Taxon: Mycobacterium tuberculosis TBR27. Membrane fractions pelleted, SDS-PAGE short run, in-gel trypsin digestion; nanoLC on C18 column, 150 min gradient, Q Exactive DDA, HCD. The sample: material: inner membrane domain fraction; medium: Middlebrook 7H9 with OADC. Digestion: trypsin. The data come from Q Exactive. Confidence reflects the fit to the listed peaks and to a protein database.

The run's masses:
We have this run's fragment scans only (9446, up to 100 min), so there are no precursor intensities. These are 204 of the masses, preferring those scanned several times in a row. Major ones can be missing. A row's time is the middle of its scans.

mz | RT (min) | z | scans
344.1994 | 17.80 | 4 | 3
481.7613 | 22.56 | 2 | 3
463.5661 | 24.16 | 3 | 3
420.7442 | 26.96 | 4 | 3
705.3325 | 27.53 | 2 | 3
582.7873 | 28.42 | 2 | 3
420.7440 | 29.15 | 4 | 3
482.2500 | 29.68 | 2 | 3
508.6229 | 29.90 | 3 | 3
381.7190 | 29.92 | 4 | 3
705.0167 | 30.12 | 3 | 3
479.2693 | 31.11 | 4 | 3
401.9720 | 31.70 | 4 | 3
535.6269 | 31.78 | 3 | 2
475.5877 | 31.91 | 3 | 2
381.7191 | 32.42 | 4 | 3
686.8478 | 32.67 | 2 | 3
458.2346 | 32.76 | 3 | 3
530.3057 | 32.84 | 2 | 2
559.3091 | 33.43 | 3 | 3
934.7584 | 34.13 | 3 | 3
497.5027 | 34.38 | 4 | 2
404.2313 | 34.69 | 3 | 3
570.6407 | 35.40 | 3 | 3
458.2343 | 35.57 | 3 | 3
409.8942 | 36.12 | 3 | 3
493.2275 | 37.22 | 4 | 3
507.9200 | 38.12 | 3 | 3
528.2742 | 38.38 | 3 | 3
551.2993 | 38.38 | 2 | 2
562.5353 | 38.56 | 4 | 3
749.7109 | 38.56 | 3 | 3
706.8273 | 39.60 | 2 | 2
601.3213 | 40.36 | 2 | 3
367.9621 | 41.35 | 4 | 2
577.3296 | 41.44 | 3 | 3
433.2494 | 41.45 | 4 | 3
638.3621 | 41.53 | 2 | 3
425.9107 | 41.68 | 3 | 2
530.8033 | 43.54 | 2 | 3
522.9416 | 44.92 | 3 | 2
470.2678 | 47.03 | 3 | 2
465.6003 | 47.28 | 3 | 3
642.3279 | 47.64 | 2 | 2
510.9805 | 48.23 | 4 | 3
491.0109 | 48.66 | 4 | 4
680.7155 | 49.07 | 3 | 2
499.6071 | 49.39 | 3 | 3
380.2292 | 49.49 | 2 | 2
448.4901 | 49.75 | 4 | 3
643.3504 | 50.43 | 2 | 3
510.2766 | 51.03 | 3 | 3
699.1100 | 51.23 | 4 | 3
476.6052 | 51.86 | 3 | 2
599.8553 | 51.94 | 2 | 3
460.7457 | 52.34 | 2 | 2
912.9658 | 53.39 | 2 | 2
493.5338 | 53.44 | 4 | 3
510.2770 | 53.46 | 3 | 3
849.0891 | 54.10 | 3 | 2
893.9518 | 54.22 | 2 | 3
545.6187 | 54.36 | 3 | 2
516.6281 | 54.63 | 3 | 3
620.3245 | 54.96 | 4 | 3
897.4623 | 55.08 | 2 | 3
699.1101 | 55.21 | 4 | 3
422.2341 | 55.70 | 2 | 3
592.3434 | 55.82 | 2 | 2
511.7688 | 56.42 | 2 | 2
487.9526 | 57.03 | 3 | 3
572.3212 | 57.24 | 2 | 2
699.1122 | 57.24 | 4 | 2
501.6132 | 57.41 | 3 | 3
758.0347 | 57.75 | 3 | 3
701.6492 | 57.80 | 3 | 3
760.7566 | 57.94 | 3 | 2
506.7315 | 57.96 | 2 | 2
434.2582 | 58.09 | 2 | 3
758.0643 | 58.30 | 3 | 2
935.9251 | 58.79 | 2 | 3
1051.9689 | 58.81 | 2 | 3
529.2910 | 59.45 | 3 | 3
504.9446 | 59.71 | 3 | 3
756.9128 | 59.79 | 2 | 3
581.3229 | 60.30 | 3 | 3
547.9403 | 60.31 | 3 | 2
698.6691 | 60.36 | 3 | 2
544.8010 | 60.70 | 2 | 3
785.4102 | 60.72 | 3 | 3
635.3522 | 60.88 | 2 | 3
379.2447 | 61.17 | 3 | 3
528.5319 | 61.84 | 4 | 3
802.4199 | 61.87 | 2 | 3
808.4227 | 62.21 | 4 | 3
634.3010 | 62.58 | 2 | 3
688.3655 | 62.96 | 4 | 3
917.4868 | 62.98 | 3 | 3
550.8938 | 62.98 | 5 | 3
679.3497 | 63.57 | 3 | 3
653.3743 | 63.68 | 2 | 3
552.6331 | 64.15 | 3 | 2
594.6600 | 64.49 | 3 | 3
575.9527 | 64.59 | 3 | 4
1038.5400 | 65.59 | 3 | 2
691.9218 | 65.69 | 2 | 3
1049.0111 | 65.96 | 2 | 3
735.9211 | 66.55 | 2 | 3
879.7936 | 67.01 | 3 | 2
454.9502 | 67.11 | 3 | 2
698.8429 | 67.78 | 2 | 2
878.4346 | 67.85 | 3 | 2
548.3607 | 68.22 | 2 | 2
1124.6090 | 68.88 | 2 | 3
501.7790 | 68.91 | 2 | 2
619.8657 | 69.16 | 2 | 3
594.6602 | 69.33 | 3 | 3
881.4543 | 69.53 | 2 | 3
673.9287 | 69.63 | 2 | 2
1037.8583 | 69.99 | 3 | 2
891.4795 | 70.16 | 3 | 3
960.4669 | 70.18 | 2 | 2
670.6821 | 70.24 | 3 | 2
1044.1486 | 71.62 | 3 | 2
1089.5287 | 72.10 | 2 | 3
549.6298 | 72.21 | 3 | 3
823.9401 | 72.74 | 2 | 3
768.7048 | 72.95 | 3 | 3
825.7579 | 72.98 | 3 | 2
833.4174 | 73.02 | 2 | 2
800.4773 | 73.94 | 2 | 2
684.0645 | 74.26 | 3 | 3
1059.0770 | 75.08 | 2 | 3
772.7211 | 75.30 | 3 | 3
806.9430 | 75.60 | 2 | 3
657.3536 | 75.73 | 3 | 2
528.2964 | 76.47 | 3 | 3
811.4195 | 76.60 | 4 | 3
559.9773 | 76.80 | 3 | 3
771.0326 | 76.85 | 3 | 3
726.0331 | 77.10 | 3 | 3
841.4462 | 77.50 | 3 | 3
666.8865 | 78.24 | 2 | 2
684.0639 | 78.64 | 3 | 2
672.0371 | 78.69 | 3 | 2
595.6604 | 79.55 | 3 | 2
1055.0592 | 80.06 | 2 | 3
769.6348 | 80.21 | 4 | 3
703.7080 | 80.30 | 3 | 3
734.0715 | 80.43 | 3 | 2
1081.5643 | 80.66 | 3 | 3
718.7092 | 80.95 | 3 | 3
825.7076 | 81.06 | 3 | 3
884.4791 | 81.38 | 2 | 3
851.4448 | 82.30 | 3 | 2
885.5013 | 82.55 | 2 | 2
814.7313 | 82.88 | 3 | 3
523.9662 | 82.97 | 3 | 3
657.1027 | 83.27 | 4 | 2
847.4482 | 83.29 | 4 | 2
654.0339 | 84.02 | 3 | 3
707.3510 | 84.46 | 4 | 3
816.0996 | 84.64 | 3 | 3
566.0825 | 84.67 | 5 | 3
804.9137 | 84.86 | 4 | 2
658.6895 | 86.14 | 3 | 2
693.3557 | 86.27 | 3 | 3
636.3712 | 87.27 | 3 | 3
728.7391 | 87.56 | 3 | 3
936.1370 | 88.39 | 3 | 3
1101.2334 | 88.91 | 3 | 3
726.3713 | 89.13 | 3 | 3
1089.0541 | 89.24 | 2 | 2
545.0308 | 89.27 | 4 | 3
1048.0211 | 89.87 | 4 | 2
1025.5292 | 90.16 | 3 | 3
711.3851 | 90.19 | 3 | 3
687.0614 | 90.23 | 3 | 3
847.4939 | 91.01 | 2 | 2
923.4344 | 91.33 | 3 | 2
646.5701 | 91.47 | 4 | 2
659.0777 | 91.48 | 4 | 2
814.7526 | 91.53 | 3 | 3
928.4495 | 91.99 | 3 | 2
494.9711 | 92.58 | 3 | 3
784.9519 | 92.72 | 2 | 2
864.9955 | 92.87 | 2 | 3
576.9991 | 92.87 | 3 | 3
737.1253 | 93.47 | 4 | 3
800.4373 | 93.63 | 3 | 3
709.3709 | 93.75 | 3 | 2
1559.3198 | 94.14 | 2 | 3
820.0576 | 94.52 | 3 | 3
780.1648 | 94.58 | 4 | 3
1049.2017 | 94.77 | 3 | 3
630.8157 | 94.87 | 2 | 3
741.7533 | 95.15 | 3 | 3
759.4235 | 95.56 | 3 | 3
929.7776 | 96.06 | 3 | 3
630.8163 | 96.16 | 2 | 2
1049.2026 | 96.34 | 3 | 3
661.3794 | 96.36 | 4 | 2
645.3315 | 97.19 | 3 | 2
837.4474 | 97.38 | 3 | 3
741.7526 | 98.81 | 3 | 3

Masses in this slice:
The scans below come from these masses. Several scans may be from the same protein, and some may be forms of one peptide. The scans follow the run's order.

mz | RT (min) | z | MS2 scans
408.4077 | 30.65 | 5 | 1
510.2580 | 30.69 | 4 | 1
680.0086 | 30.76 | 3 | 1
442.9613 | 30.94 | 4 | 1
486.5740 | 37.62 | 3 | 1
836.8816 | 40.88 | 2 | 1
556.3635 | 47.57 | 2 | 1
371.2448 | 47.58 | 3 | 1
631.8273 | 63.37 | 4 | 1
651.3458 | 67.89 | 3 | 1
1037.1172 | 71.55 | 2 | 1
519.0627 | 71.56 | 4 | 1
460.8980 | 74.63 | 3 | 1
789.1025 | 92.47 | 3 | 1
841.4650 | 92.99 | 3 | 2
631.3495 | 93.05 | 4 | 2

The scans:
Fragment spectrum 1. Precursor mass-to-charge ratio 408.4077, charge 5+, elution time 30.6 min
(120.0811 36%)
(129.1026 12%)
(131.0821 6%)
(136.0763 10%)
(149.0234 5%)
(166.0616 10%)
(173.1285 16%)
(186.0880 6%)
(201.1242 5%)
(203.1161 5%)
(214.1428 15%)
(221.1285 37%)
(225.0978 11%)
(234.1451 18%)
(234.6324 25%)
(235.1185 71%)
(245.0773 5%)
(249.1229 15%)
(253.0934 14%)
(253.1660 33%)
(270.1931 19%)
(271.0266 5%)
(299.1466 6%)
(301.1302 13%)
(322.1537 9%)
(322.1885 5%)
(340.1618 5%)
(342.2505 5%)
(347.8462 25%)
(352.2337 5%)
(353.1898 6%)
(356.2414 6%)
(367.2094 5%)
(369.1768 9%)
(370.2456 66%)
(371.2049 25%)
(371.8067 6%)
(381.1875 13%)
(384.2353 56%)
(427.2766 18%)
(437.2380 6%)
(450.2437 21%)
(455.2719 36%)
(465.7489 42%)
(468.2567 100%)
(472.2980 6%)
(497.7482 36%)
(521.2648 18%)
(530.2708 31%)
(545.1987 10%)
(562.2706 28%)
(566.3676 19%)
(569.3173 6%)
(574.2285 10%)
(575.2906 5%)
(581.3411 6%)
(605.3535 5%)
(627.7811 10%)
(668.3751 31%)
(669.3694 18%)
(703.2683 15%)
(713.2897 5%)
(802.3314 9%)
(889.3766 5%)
Assignment: LRNANSAYHDEVSLPHSK (prob. 0.99)
Fragment annotation: 234.1451 -> y2, 371.2049 -> y3, 468.2567 -> y4, 234.6324 -> y4++, 581.3411 -> y5, 668.3751 -> y6, 270.1931 -> b2, 384.2353 -> b3, 455.2719 -> b4, 569.3173 -> b5, 129.1026 -> y1-H2O, 353.1898 -> y3-H2O, 450.2437 -> y4-H2O, 497.7482 -> y9-NH3++, 253.1660 -> b2-NH3, 367.2094 -> b3-NH3, 627.7811 -> b11-NH3++, 356.2414 -> a3, 427.2766 -> a4, 322.1537 -> PHS internal, 545.1987 -> YHDE internal, 136.0763 -> imm Y, 669.3694 -> y6 isotope

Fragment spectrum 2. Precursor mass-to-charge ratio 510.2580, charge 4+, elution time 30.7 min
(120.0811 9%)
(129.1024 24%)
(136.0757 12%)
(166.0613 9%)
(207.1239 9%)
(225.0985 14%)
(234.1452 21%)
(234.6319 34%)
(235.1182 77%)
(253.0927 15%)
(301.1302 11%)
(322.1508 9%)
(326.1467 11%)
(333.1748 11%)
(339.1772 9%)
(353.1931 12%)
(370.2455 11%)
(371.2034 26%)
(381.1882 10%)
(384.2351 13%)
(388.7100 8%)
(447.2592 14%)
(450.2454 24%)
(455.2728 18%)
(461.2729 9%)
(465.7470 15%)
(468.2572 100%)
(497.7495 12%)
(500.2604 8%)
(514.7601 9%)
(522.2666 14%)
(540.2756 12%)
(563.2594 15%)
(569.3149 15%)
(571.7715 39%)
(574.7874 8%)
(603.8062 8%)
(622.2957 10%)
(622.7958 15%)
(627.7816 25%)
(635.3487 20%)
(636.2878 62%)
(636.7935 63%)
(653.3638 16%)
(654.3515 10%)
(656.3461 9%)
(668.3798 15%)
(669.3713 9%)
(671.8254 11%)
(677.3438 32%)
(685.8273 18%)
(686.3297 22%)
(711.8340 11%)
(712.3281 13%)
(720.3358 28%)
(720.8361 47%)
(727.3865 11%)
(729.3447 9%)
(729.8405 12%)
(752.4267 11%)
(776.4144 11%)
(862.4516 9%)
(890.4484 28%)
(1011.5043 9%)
The same neutral mass as scan 1, at another charge and at about the same time. Shared peaks include that scan's b3, b4, b5, y2, y3, y4, y4++ and y6.
Assignment: LRNANSAYHDEVSLPHSK (prob. 0.99)
Fragment annotation: 234.1452 -> y2, 371.2034 -> y3, 468.2572 -> y4, 234.6319 -> y4++, 668.3798 -> y6, 1011.5043 -> y9, 574.7874 -> y10++, 384.2351 -> b3, 455.2728 -> b4, 569.3149 -> b5, 656.3461 -> b6, 727.3865 -> b7, 890.4484 -> b8, 571.7715 -> b10++, 636.2878 -> b11++, 685.8273 -> b12++, 729.3447 -> b13++, 129.1024 -> y1-H2O, 353.1931 -> y3-H2O, 450.2454 -> y4-H2O, 497.7495 -> y9-NH3++, 563.2594 -> b10-NH3++, 627.7816 -> b11-NH3++, 720.3358 -> b13-H2O++, 720.8361 -> b13-NH3++, 862.4516 -> a8, 207.1239 -> PH-CO internal, 225.0985 -> HS internal, 235.1182 -> PH internal, 253.0927 -> HD internal, 301.1302 -> YH internal, 322.1508 -> PHS internal, 136.0757 -> imm Y, 636.7935 -> b11++ isotope, 686.3297 -> b12++ isotope, 729.8405 -> b13++ isotope

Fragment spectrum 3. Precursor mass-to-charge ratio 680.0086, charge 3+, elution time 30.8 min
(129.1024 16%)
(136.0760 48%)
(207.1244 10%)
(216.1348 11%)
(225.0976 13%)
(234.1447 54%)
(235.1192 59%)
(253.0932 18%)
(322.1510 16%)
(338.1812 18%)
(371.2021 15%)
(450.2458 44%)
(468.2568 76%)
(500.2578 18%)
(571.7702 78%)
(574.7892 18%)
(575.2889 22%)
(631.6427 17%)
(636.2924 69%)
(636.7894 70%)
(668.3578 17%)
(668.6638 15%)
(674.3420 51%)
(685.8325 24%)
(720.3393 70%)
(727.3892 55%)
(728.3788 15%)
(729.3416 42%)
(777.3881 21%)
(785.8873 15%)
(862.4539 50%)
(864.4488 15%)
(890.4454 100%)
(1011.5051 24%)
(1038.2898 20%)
The same neutral mass as scan 2, at another charge and at about the same time. The peaks in common include scan 2's b11++, b12++, b13++, y2, y3, y4, y9 and y10++.
Assignment: LRNANSAYHDEVSLPHSK (prob. 0.99)
Fragment annotation: 234.1447 -> y2, 371.2021 -> y3, 468.2568 -> y4, 1011.5051 -> y9, 574.7892 -> y10++, 727.3892 -> b7, 890.4454 -> b8, 571.7702 -> b10++, 636.2924 -> b11++, 685.8325 -> b12++, 729.3416 -> b13++, 785.8873 -> b14++, 129.1024 -> y1-H2O, 216.1348 -> y2-H2O, 450.2458 -> y4-H2O, 720.3393 -> b13-H2O++, 862.4539 -> a8, 674.3420 -> prec-NH3+++, 207.1244 -> PH-CO internal, 225.0976 -> HS internal, 235.1192 -> PH internal, 253.0932 -> HD internal, 322.1510 -> PHS internal, 136.0760 -> imm Y, 575.2889 -> y10++ isotope, 636.7894 -> b11++ isotope

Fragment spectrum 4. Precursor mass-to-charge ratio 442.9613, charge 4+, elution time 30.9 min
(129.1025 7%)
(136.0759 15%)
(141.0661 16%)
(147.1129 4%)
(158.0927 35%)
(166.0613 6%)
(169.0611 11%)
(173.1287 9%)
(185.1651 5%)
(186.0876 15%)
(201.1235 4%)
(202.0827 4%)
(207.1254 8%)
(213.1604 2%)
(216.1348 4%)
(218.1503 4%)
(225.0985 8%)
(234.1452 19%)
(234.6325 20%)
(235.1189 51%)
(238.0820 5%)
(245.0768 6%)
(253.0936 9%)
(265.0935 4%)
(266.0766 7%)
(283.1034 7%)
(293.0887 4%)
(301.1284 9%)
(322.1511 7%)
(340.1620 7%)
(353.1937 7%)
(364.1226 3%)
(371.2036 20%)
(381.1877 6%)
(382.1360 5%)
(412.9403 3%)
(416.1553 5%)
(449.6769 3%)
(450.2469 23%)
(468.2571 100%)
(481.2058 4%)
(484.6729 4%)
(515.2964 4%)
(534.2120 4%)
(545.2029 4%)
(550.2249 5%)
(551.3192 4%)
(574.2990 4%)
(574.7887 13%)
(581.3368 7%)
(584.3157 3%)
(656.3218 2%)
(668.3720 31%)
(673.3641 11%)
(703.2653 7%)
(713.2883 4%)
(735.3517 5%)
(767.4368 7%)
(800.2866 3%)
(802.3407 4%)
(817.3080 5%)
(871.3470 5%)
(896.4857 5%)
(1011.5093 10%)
Against scan 1, the neutral mass is about 269.19 Da lighter. The peaks in common include that scan's y2, y3, y4, y4++, y5 and y6. Moved by the same mass: scan 1's b4 to 186.0876 (b2 here).
Assignment: NANSAYHDEVSLPHSK (prob. 0.99)
Fragment annotation: 147.1129 -> y1, 234.1452 -> y2, 371.2036 -> y3, 468.2571 -> y4, 234.6325 -> y4++, 581.3368 -> y5, 668.3720 -> y6, 767.4368 -> y7, 896.4857 -> y8, 1011.5093 -> y9, 574.7887 -> y10++, 656.3218 -> y11++, 735.3517 -> y13++, 186.0876 -> b2, 129.1025 -> y1-H2O, 216.1348 -> y2-H2O, 353.1937 -> y3-H2O, 450.2469 -> y4-H2O, 169.0611 -> b2-NH3, 283.1034 -> b3-NH3, 158.0927 -> a2, 173.1287 -> SL-CO internal, 201.1235 -> SL internal, 202.0827 -> NS internal, 207.1254 -> PH-CO internal, 225.0985 -> HS internal, 235.1189 -> PH internal, 245.0768 -> DE internal, 253.0936 -> HD internal, 301.1284 -> YH internal, 322.1511 -> PHS internal, 364.1226 -> HDE-H2O internal, 382.1360 -> HDE internal, 416.1553 -> YHD internal, 481.2058 -> HDEV internal, 545.2029 -> YHDE internal, 136.0759 -> imm Y

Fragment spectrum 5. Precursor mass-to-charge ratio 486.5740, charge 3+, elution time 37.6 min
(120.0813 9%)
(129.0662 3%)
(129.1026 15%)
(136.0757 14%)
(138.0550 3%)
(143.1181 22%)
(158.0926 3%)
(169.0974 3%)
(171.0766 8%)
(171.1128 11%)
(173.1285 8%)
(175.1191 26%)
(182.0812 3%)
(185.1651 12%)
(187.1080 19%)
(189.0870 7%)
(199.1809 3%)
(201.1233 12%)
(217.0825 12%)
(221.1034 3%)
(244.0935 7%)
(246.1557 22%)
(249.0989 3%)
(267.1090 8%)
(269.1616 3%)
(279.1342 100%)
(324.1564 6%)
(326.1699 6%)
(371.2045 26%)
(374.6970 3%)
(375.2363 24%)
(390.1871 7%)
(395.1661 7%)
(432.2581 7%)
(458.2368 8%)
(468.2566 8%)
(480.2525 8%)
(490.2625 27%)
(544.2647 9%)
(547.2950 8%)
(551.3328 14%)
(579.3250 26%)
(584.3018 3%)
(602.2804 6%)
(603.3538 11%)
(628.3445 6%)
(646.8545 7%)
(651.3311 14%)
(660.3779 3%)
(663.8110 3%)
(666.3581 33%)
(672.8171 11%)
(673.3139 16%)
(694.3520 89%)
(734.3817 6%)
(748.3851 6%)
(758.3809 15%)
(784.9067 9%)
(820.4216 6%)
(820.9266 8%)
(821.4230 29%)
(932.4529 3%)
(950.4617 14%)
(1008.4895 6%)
Assignment: LGAEHESMIDTVR (prob. 0.99)
Fragment annotation: 175.1191 -> y1, 375.2363 -> y3, 490.2625 -> y4, 603.3538 -> y5, 734.3817 -> y6, 821.4230 -> y7, 950.4617 -> y8, 544.2647 -> y9++, 672.8171 -> y12++, 171.1128 -> b2, 158.0926 -> y1-NH3, 932.4529 -> y8-H2O, 663.8110 -> y12-H2O++, 143.1181 -> a2, 395.1661 -> GAEH internal, 673.3139 -> y12++ isotope

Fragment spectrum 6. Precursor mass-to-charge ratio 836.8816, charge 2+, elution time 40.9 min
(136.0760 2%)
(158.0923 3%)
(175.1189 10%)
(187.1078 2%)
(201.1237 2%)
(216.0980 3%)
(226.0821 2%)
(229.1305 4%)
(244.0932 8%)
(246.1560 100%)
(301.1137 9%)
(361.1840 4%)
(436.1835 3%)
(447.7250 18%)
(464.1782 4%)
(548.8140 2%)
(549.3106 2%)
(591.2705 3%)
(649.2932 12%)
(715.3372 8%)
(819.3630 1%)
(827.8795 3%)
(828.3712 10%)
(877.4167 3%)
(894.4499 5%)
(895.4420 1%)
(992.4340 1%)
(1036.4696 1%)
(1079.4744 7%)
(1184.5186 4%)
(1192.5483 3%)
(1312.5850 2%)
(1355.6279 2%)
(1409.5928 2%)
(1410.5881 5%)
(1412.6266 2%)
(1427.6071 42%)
Assignment: NEGYISDFRTEDAR (prob. 0.99)
Fragment annotation: 175.1189 -> y1, 246.1560 -> y2, 361.1840 -> y3, 591.2705 -> y5, 894.4499 -> y7, 447.7250 -> y7++, 715.3372 -> y12++, 244.0932 -> b2, 301.1137 -> b3, 464.1782 -> b4, 1312.5850 -> b11, 1427.6071 -> b12, 158.0923 -> y1-NH3, 229.1305 -> y2-NH3, 877.4167 -> y7-NH3, 992.4340 -> y8-NH3, 1079.4744 -> y9-NH3, 1192.5483 -> y10-NH3, 1355.6279 -> y11-NH3, 226.0821 -> b2-H2O, 1409.5928 -> b12-H2O, 1410.5881 -> b12-NH3, 216.0980 -> a2, 436.1835 -> a4, 827.8795 -> prec-H2O++, 828.3712 -> prec-NH3++, 201.1237 -> IS internal, 136.0760 -> imm Y, 895.4420 -> y7 isotope

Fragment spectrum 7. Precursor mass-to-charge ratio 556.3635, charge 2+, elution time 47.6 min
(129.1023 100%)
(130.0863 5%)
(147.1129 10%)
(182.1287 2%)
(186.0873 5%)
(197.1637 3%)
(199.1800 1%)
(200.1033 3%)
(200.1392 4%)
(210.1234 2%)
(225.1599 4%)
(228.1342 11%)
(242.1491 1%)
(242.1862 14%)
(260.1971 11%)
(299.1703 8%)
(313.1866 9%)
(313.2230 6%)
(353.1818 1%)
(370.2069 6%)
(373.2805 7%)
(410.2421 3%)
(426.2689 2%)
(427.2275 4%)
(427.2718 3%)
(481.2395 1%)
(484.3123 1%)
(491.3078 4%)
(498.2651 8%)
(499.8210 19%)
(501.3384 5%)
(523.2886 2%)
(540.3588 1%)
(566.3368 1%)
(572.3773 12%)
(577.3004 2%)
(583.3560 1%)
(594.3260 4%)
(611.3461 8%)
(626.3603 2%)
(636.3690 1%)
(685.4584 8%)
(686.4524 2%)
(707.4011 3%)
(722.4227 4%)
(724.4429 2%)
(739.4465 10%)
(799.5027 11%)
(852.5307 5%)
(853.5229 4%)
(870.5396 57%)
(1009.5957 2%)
Assignment: LKANIAQILK (prob. 0.99)
Fragment annotation: 147.1129 -> y1, 260.1971 -> y2, 373.2805 -> y3, 501.3384 -> y4, 572.3773 -> y5, 685.4584 -> y6, 799.5027 -> y7, 870.5396 -> y8, 499.8210 -> y9++, 242.1862 -> b2, 313.2230 -> b3, 739.4465 -> b7, 852.5307 -> b8, 129.1023 -> y1-H2O, 130.0863 -> y1-NH3, 484.3123 -> y4-NH3, 491.3078 -> y9-NH3++, 225.1599 -> b2-NH3, 410.2421 -> b4-NH3, 722.4227 -> b7-NH3, 186.0873 -> AN internal, 200.1033 -> AQ internal, 200.1392 -> KA internal, 228.1342 -> NI internal, 242.1491 -> QI internal, 299.1703 -> ANI internal, 313.1866 -> IAQ internal, 370.2069 -> ANIA internal, 426.2689 -> IAQI internal, 427.2275 -> NIAQ internal, 427.2718 -> KANI internal, 686.4524 -> y6 isotope, 853.5229 -> b8 isotope

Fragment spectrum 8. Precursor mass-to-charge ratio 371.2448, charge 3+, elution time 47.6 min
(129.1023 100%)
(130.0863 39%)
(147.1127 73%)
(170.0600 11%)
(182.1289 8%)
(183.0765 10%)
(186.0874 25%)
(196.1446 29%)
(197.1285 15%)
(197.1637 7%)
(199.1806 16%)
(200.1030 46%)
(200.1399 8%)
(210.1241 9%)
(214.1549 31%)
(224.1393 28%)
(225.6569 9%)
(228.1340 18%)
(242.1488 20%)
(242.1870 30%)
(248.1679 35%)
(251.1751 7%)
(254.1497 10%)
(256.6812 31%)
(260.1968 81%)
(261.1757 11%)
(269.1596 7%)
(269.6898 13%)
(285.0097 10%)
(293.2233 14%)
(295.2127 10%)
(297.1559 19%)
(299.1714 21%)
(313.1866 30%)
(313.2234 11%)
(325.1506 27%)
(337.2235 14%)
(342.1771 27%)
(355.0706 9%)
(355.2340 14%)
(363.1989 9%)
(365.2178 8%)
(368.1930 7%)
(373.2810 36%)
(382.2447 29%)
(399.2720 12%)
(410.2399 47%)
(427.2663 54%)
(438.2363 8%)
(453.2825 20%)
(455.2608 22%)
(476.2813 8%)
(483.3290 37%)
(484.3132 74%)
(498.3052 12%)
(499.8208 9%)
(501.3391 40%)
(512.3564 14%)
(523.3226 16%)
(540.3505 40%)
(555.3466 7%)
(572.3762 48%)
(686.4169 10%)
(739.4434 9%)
Same neutral mass as scan 7, at another charge and at about the same time. Shared peaks include that scan's b3, b7, y1, y2, y3, y4, y5 and y9++.
Assignment: LKANIAQILK (prob. 0.99)
Fragment annotation: 147.1127 -> y1, 260.1968 -> y2, 373.2810 -> y3, 501.3391 -> y4, 251.1751 -> y4++, 572.3762 -> y5, 499.8208 -> y9++, 242.1870 -> b2, 313.2234 -> b3, 427.2663 -> b4, 540.3505 -> b5, 739.4434 -> b7, 129.1023 -> y1-H2O, 130.0863 -> y1-NH3, 483.3290 -> y4-H2O, 484.3132 -> y4-NH3, 555.3466 -> y5-NH3, 295.2127 -> b3-H2O, 410.2399 -> b4-NH3, 523.3226 -> b5-NH3, 399.2720 -> a4, 512.3564 -> a5, 186.0874 -> AN internal, 200.1030 -> AQ internal, 200.1399 -> KA internal, 214.1549 -> QI-CO internal, 228.1340 -> NI internal, 242.1488 -> QI internal, 299.1714 -> ANI internal, 313.1866 -> IAQ internal, 355.2340 -> QIL internal

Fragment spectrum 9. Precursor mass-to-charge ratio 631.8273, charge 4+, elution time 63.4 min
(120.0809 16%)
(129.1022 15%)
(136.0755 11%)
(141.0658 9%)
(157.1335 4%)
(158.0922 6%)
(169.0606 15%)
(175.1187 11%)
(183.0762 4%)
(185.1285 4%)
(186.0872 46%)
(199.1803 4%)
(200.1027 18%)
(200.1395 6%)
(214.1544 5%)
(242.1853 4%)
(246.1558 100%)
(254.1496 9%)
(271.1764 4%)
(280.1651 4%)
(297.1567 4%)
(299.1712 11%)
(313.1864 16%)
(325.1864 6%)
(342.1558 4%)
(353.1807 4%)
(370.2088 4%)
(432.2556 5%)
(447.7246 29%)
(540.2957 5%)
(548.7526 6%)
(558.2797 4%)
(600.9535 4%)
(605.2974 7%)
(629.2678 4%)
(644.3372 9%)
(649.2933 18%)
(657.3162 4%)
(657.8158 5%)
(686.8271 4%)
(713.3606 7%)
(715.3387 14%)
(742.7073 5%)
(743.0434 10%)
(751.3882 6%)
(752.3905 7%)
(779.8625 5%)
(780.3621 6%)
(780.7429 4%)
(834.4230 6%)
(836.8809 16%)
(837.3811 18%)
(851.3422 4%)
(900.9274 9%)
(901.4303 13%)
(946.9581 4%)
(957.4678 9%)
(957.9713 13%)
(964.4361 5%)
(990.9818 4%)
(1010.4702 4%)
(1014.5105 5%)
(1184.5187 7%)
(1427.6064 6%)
Compared with scan 6, this peptide measures about 851.53 Da heavier. Recurring here: that scan's y1, y2, y7++ and y12++.
Assignment: ANIAQILKNEGYISDFRTEDAR (prob. 0.99)
Fragment annotation: 175.1187 -> y1, 246.1558 -> y2, 447.7246 -> y7++, 548.7526 -> y9++, 605.2974 -> y10++, 686.8271 -> y11++, 715.3387 -> y12++, 779.8625 -> y13++, 836.8809 -> y14++, 900.9274 -> y15++, 600.9535 -> y15+++, 957.4678 -> y16++, 742.7073 -> y19+++, 186.0872 -> b2, 299.1712 -> b3, 370.2088 -> b4, 169.0606 -> b2-NH3, 353.1807 -> b4-NH3, 158.0922 -> a2, 271.1764 -> a3, 157.1335 -> IA-CO internal, 185.1285 -> IA internal, 200.1027 -> AQ internal, 242.1853 -> LK internal, 313.1864 -> IAQ internal, 120.0809 -> imm F, 136.0755 -> imm Y, 743.0434 -> y19+++ isotope, 780.3621 -> y13++ isotope, 837.3811 -> y14++ isotope, 901.4303 -> y15++ isotope, 957.9713 -> y16++ isotope

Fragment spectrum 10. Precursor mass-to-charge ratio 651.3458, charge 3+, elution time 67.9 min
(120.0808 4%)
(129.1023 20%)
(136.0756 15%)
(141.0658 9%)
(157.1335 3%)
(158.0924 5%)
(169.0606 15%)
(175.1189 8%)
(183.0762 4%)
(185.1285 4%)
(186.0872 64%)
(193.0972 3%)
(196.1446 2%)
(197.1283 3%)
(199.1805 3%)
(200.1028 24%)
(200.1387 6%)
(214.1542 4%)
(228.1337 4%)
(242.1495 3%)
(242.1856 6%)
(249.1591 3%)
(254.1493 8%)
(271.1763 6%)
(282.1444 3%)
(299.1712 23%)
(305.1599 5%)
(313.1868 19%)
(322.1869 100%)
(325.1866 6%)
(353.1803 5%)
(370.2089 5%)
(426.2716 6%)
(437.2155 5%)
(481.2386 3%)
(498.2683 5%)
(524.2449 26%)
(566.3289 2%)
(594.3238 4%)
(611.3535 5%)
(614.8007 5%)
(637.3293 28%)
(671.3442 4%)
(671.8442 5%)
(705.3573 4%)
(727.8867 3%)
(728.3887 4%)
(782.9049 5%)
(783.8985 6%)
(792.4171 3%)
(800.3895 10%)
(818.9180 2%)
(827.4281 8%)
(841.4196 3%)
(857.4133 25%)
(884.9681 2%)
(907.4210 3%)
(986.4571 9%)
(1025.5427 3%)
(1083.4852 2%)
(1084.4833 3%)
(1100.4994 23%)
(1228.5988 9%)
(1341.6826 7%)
Against scan 9, the neutral mass is about 572.26 Da lighter. Shared peaks include scan 9's b2, b3, b4 and y1. Shifted by that mass, divided by the ion's charge: scan 9's y15++ to 614.8007 (y10++ here), y16++ to 671.3442 (y11++ here).
Assignment: ANIAQILKNEGYISDFR (prob. 0.99)
Fragment annotation: 175.1189 -> y1, 322.1869 -> y2, 437.2155 -> y3, 524.2449 -> y4, 637.3293 -> y5, 800.3895 -> y6, 857.4133 -> y7, 986.4571 -> y8, 1100.4994 -> y9, 1228.5988 -> y10, 614.8007 -> y10++, 1341.6826 -> y11, 671.3442 -> y11++, 727.8867 -> y12++, 827.4281 -> y14++, 186.0872 -> b2, 299.1712 -> b3, 370.2089 -> b4, 498.2683 -> b5, 611.3535 -> b6, 305.1599 -> y2-NH3, 1083.4852 -> y9-NH3, 782.9049 -> y13-H2O++, 818.9180 -> y14-NH3++, 169.0606 -> b2-NH3, 282.1444 -> b3-NH3, 353.1803 -> b4-NH3, 481.2386 -> b5-NH3, 594.3238 -> b6-NH3, 158.0924 -> a2, 271.1763 -> a3, 157.1335 -> IA-CO internal, 185.1285 -> IA internal, 200.1028 -> AQ internal, 200.1387 -> NI-CO internal, 214.1542 -> QI-CO internal, 228.1337 -> NI internal, 242.1495 -> QI internal, 242.1856 -> LK internal, 313.1868 -> IAQ internal, 426.2716 -> IAQI internal, 120.0808 -> imm F, 136.0756 -> imm Y, 671.8442 -> y11++ isotope, 728.3887 -> y12++ isotope, 1084.4833 -> y9-NH3 isotope

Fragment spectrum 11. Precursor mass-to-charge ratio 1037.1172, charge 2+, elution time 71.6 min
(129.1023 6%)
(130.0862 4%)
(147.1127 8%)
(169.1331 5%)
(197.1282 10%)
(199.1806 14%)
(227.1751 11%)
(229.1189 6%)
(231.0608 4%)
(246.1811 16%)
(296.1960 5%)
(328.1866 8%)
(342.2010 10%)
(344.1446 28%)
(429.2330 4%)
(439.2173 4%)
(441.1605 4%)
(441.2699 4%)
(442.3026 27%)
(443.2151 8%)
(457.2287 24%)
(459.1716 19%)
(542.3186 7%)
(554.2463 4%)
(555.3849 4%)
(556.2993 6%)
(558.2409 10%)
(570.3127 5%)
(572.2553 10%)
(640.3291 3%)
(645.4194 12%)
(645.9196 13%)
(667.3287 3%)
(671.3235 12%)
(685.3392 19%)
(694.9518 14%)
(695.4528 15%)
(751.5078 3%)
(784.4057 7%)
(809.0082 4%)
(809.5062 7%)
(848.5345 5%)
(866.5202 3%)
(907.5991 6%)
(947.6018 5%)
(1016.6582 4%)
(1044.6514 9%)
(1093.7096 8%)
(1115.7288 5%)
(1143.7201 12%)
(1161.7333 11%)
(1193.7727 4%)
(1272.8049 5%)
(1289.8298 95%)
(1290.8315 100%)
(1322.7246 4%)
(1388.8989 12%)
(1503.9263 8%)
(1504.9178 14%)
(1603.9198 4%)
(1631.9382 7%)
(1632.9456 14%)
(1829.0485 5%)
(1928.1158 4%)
Assignment: LLDDLDVPVSVRPVLPVVK (prob. 0.99)
Fragment annotation: 147.1127 -> y1, 246.1811 -> y2, 442.3026 -> y4, 555.3849 -> y5, 751.5078 -> y7, 1093.7096 -> y10, 1289.8298 -> y12, 645.4194 -> y12++, 1388.8989 -> y13, 694.9518 -> y13++, 1503.9263 -> y14, 809.0082 -> y15++, 866.5202 -> y16++, 227.1751 -> b2, 342.2010 -> b3, 457.2287 -> b4, 570.3127 -> b5, 685.3392 -> b6, 784.4057 -> b7, 1322.7246 -> b12, 1631.9382 -> b15, 129.1023 -> y1-H2O, 130.0862 -> y1-NH3, 1272.8049 -> y12-NH3, 1829.0485 -> y17-H2O, 439.2173 -> b4-H2O, 667.3287 -> b6-H2O, 199.1806 -> a2, 429.2330 -> a4, 542.3186 -> a5, 1603.9198 -> a15, 169.1331 -> VP-CO internal, 197.1282 -> VP internal, 229.1189 -> LD internal, 231.0608 -> DD internal, 296.1960 -> VPV internal, 328.1866 -> LDV internal, 344.1446 -> LDD internal, 443.2151 -> DLDV internal, 459.1716 -> DDLD internal, 645.9196 -> y12++ isotope, 695.4528 -> y13++ isotope, 809.5062 -> y15++ isotope, 1290.8315 -> y12 isotope, 1504.9178 -> y14 isotope, 1632.9456 -> b15 isotope

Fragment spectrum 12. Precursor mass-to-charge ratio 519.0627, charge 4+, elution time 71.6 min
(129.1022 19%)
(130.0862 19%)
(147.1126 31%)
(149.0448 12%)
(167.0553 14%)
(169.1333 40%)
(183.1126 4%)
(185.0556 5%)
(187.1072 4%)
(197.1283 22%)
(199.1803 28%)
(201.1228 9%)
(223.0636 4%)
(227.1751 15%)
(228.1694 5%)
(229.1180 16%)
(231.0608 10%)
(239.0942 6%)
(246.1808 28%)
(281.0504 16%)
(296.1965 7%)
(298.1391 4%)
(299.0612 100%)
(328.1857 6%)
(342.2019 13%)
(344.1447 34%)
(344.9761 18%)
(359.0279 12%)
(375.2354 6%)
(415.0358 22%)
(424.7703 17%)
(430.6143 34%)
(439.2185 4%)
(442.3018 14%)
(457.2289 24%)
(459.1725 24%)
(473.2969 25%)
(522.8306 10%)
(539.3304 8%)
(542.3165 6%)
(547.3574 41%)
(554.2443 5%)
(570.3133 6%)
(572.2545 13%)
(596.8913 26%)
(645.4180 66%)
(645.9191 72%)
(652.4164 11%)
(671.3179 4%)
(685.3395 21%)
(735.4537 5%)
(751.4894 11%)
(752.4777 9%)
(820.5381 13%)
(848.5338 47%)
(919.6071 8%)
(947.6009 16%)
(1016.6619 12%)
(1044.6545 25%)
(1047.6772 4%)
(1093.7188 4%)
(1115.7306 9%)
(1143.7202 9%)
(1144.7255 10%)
The same neutral mass as scan 11, at another charge and at about the same time. Shared peaks include that scan's b3, b4, b5, b6, y1, y2, y4 and y12++.
Assignment: LLDDLDVPVSVRPVLPVVK (prob. 0.99)
Fragment annotation: 147.1126 -> y1, 246.1808 -> y2, 442.3018 -> y4, 547.3574 -> y10++, 596.8913 -> y11++, 645.4180 -> y12++, 430.6143 -> y12+++, 227.1751 -> b2, 342.2019 -> b3, 457.2289 -> b4, 570.3133 -> b5, 685.3395 -> b6, 129.1022 -> y1-H2O, 130.0862 -> y1-NH3, 228.1694 -> y2-H2O, 439.2185 -> b4-H2O, 199.1803 -> a2, 542.3165 -> a5, 296.1965 -> VPV internal, 328.1857 -> LDV internal, 344.1447 -> LDD internal, 459.1725 -> DDLD internal, 539.3304 -> PVSVR internal, 645.9191 -> y12++ isotope

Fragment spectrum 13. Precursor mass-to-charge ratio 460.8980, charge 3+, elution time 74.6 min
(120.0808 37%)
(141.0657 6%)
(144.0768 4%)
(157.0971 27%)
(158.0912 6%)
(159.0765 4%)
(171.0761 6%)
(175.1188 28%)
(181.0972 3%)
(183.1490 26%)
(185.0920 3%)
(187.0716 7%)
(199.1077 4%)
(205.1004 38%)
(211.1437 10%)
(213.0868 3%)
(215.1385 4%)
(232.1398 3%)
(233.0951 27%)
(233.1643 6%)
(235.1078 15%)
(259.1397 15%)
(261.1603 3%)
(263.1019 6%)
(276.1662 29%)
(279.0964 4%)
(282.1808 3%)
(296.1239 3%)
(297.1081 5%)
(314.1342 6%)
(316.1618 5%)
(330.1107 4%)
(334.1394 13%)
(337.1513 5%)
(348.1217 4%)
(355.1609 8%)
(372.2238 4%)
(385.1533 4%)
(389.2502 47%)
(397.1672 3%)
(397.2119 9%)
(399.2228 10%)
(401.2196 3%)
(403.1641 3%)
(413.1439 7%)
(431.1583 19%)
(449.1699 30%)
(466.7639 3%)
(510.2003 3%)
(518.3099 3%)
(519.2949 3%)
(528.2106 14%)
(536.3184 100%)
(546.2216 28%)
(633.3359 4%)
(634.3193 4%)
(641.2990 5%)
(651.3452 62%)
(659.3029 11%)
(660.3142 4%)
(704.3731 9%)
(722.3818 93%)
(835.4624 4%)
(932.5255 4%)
Assignment: TMTDPIADFLTR (prob. 0.99)
Fragment annotation: 175.1188 -> y1, 276.1662 -> y2, 389.2502 -> y3, 536.3184 -> y4, 651.3452 -> y5, 722.3818 -> y6, 835.4624 -> y7, 932.5255 -> y8, 466.7639 -> y8++, 233.0951 -> b2, 334.1394 -> b3, 449.1699 -> b4, 546.2216 -> b5, 659.3029 -> b6, 158.0912 -> y1-NH3, 259.1397 -> y2-NH3, 372.2238 -> y3-NH3, 518.3099 -> y4-H2O, 519.2949 -> y4-NH3, 633.3359 -> y5-H2O, 634.3193 -> y5-NH3, 704.3731 -> y6-H2O, 431.1583 -> b4-H2O, 528.2106 -> b5-H2O, 641.2990 -> b6-H2O, 205.1004 -> a2, 159.0765 -> AD-CO internal, 183.1490 -> PI-CO internal, 185.0920 -> DP-CO internal, 187.0716 -> AD internal, 211.1437 -> PI internal, 213.0868 -> DP internal, 215.1385 -> LT internal, 233.1643 -> FL-CO internal, 235.1078 -> DF-CO internal, 261.1603 -> FL internal, 263.1019 -> DF internal, 282.1808 -> PIA internal, 296.1239 -> TDP-H2O internal, 314.1342 -> TDP internal, 330.1107 -> MTD-H2O internal, 348.1217 -> MTD internal, 397.2119 -> DPIA internal, 120.0808 -> imm F, 660.3142 -> b6 isotope

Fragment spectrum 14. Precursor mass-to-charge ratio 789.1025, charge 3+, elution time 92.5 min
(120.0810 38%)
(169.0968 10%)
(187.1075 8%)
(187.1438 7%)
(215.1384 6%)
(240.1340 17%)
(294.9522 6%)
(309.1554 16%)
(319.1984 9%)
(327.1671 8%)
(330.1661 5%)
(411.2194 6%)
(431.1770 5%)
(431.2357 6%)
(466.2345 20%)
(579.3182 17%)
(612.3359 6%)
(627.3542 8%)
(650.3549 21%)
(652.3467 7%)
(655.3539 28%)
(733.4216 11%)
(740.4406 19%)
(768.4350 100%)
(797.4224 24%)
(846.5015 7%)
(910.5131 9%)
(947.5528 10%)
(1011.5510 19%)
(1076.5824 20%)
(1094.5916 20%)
Assignment: DRVVNAIPAASFLTLFALM[Oxidation]TAK (prob. 0.90)
Fragment annotation: 319.1984 -> y3, 466.2345 -> y4, 579.3182 -> y5, 650.3549 -> y6, 797.4224 -> y7, 910.5131 -> y8, 1011.5510 -> y9, 655.3539 -> b6, 768.4350 -> b7, 1094.5916 -> b11, 733.4216 -> y7-CH4SO, 846.5015 -> y8-CH4SO, 947.5528 -> y9-CH4SO, 627.3542 -> y11-H2O++, 1076.5824 -> b11-H2O, 612.3359 -> b12-H2O++, 740.4406 -> a7, 169.0968 -> PA internal, 187.1438 -> LT-CO internal, 215.1384 -> LT internal, 240.1340 -> PAA internal, 327.1671 -> PAAS internal, 120.0810 -> imm F

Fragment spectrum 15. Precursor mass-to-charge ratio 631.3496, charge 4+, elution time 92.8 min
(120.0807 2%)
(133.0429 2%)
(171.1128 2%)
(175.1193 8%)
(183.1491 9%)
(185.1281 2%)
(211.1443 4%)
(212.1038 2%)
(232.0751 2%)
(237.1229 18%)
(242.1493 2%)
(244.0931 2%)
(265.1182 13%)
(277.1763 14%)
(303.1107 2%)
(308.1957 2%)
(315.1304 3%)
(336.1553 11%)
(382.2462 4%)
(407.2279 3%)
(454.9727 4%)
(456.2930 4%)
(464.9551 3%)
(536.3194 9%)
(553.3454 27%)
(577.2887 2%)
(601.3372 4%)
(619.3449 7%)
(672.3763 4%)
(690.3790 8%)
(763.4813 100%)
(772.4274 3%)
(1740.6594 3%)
Assignment: TYAVLAALQAGDAVAC[Carbamidomethyl]AIPLPPIAR (prob. 0.90)
Fragment annotation: 175.1193 -> y1, 456.2930 -> y4, 553.3454 -> y5, 277.1763 -> y5++, 763.4813 -> y7, 382.2462 -> y7++, 265.1182 -> b2, 336.1553 -> b3, 619.3449 -> b6, 690.3790 -> b7, 536.3194 -> y5-NH3, 601.3372 -> b6-H2O, 672.3763 -> b7-H2O, 237.1229 -> a2, 171.1128 -> AV internal, 183.1491 -> IP-CO internal, 185.1281 -> LA internal, 211.1443 -> IP internal, 232.0751 -> AC[Carbamidomethyl] internal, 242.1493 -> LQ internal, 244.0931 -> AGD internal, 303.1107 -> AC[Carbamidomethyl]A internal, 308.1957 -> PLP internal, 315.1304 -> AGDA internal, 133.0429 -> imm C(cam)

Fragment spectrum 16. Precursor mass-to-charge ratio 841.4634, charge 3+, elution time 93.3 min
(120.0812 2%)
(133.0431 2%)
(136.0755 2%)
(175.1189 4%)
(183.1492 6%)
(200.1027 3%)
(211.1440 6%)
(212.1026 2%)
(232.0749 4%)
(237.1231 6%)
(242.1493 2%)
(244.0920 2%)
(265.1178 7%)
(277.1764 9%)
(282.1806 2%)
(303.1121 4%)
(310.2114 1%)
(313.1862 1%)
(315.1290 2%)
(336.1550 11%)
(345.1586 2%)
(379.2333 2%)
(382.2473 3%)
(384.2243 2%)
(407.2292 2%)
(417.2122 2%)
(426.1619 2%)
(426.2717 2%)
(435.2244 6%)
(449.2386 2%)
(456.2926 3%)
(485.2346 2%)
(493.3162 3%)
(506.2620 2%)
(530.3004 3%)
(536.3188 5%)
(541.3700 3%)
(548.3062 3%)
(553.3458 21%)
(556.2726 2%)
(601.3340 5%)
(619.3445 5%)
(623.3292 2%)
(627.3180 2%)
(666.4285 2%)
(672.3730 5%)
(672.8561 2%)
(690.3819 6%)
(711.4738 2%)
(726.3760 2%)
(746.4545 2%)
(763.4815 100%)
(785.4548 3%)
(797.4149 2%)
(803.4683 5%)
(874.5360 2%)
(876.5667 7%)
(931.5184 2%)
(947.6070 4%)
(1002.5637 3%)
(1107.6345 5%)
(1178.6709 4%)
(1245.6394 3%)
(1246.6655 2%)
Same neutral mass as scan 15, in a different charge state and at about the same time. The peaks in common include scan 15's b6, b7, y1, y4, y5, y5++, y7 and y7++.
Assignment: TYAVLAALQAGDAVAC[Carbamidomethyl]AIPLPPIAR (prob. 0.99)
Fragment annotation: 175.1189 -> y1, 456.2926 -> y4, 553.3458 -> y5, 277.1764 -> y5++, 666.4285 -> y6, 763.4815 -> y7, 382.2473 -> y7++, 876.5667 -> y8, 947.6070 -> y9, 1107.6345 -> y10, 1178.6709 -> y11, 265.1178 -> b2, 336.1550 -> b3, 435.2244 -> b4, 548.3062 -> b5, 619.3445 -> b6, 690.3819 -> b7, 803.4683 -> b8, 931.5184 -> b9, 1002.5637 -> b10, 1245.6394 -> b13, 536.3188 -> y5-NH3, 746.4545 -> y7-NH3, 417.2122 -> b4-H2O, 530.3004 -> b5-H2O, 601.3340 -> b6-H2O, 672.3730 -> b7-H2O, 785.4548 -> b8-H2O, 237.1231 -> a2, 407.2292 -> a4, 183.1492 -> IP-CO internal, 200.1027 -> QA internal, 211.1440 -> IP internal, 232.0749 -> AC[Carbamidomethyl] internal, 242.1493 -> LQ internal, 244.0920 -> AGD internal, 282.1806 -> AIP internal, 303.1121 -> AC[Carbamidomethyl]A internal, 313.1862 -> ALQ internal, 315.1290 -> AGDA internal, 345.1586 -> C[Carbamidomethyl]AI internal, 379.2333 -> PPIA internal, 384.2243 -> AALQ internal, 133.0431 -> imm C(cam), 136.0755 -> imm Y

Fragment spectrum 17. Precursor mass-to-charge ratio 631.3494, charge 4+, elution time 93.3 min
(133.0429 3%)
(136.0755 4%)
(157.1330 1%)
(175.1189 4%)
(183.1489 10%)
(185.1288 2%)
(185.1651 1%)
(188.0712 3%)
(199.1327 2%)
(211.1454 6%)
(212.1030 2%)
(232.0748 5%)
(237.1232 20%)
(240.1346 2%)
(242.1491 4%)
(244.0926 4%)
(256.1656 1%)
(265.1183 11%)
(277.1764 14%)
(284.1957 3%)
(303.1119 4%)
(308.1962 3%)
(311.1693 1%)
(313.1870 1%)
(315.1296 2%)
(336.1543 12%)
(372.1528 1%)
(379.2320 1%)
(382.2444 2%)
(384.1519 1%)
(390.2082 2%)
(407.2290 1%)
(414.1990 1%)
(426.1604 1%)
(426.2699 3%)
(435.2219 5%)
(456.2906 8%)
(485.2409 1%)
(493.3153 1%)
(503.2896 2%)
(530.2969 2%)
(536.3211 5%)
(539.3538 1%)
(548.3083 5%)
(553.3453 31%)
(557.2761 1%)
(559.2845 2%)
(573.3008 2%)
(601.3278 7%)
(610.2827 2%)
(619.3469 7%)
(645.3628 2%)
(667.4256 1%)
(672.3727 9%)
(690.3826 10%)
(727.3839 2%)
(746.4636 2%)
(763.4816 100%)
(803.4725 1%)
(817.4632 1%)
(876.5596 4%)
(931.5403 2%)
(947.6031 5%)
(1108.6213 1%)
Same neutral mass as scan 16, at another charge and at about the same time. Recurring here: scan 16's y1, y4, y5, y5++, y7, y7++, y8 and y9.
Assignment: TYAVLAALQAGDAVAC[Carbamidomethyl]AIPLPPIAR (prob. 0.99)
Fragment annotation: 175.1189 -> y1, 456.2906 -> y4, 553.3453 -> y5, 277.1764 -> y5++, 763.4816 -> y7, 382.2444 -> y7++, 876.5596 -> y8, 947.6031 -> y9, 265.1183 -> b2, 336.1543 -> b3, 435.2219 -> b4, 548.3083 -> b5, 619.3469 -> b6, 690.3826 -> b7, 803.4725 -> b8, 536.3211 -> y5-NH3, 530.2969 -> b5-H2O, 672.3727 -> b7-H2O, 237.1232 -> a2, 407.2290 -> a4, 157.1330 -> LA-CO internal, 183.1489 -> IP-CO internal, 185.1288 -> LA internal, 211.1454 -> IP internal, 232.0748 -> AC[Carbamidomethyl] internal, 242.1491 -> LQ internal, 244.0926 -> AGD internal, 256.1656 -> LAA internal, 284.1957 -> AVL internal, 303.1119 -> AC[Carbamidomethyl]A internal, 308.1962 -> PLP internal, 313.1870 -> ALQ internal, 315.1296 -> AGDA internal, 372.1528 -> QAGD internal, 379.2320 -> PPIA internal, 133.0429 -> imm C(cam), 136.0755 -> imm Y

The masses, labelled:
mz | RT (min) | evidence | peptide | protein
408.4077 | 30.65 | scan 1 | LRNANSAYHDEVSLPHSK | rpsH
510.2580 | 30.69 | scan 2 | LRNANSAYHDEVSLPHSK | rpsH
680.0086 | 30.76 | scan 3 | LRNANSAYHDEVSLPHSK | rpsH
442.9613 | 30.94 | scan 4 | NANSAYHDEVSLPHSK | rpsH
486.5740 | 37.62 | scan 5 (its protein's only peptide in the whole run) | LGAEHESMIDTVR | DNA-binding response regulator (A0AB73YBH0) (rests on one peptide)
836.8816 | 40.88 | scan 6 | NEGYISDFRTEDAR | rpsH
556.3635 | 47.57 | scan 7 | LKANIAQILK | rpsH
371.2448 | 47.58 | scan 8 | LKANIAQILK | rpsH
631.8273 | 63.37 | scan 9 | ANIAQILKNEGYISDFRTEDAR | rpsH
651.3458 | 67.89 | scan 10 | ANIAQILKNEGYISDFR | rpsH
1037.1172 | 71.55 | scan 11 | LLDDLDVPVSVRPVLPVVK | Uncharacterized protein (A0A655IIF5)
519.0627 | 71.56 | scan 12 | LLDDLDVPVSVRPVLPVVK | Uncharacterized protein (A0A655IIF5)
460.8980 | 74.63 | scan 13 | TMTDPIADFLTR | rpsH
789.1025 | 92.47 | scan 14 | DRVVNAIPAASFLTLFALM[Oxidation]TAK | Uncharacterized protein (A0A655IIF5)
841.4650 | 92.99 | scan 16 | TYAVLAALQAGDAVAC[Carbamidomethyl]AIPLPPIAR | Uncharacterized protein (A0A655IIF5)
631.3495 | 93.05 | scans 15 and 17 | TYAVLAALQAGDAVAC[Carbamidomethyl]AIPLPPIAR | Uncharacterized protein (A0A655IIF5)

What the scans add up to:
- Scans 1, 2, 3, 4, 6, 7, 8, 9, 10 and 13: 7 peptides of Small ribosomal subunit protein uS8 (rpsH, P9WH27). These scans cover residues 2-55 of its 132 residues.
- Scans 11, 12, 14, 15, 16 and 17: 3 peptides of Uncharacterized protein (ERS007679_02710, A0A655IIF5). These scans cover residues 9-52 and 92-113 of its 118 residues.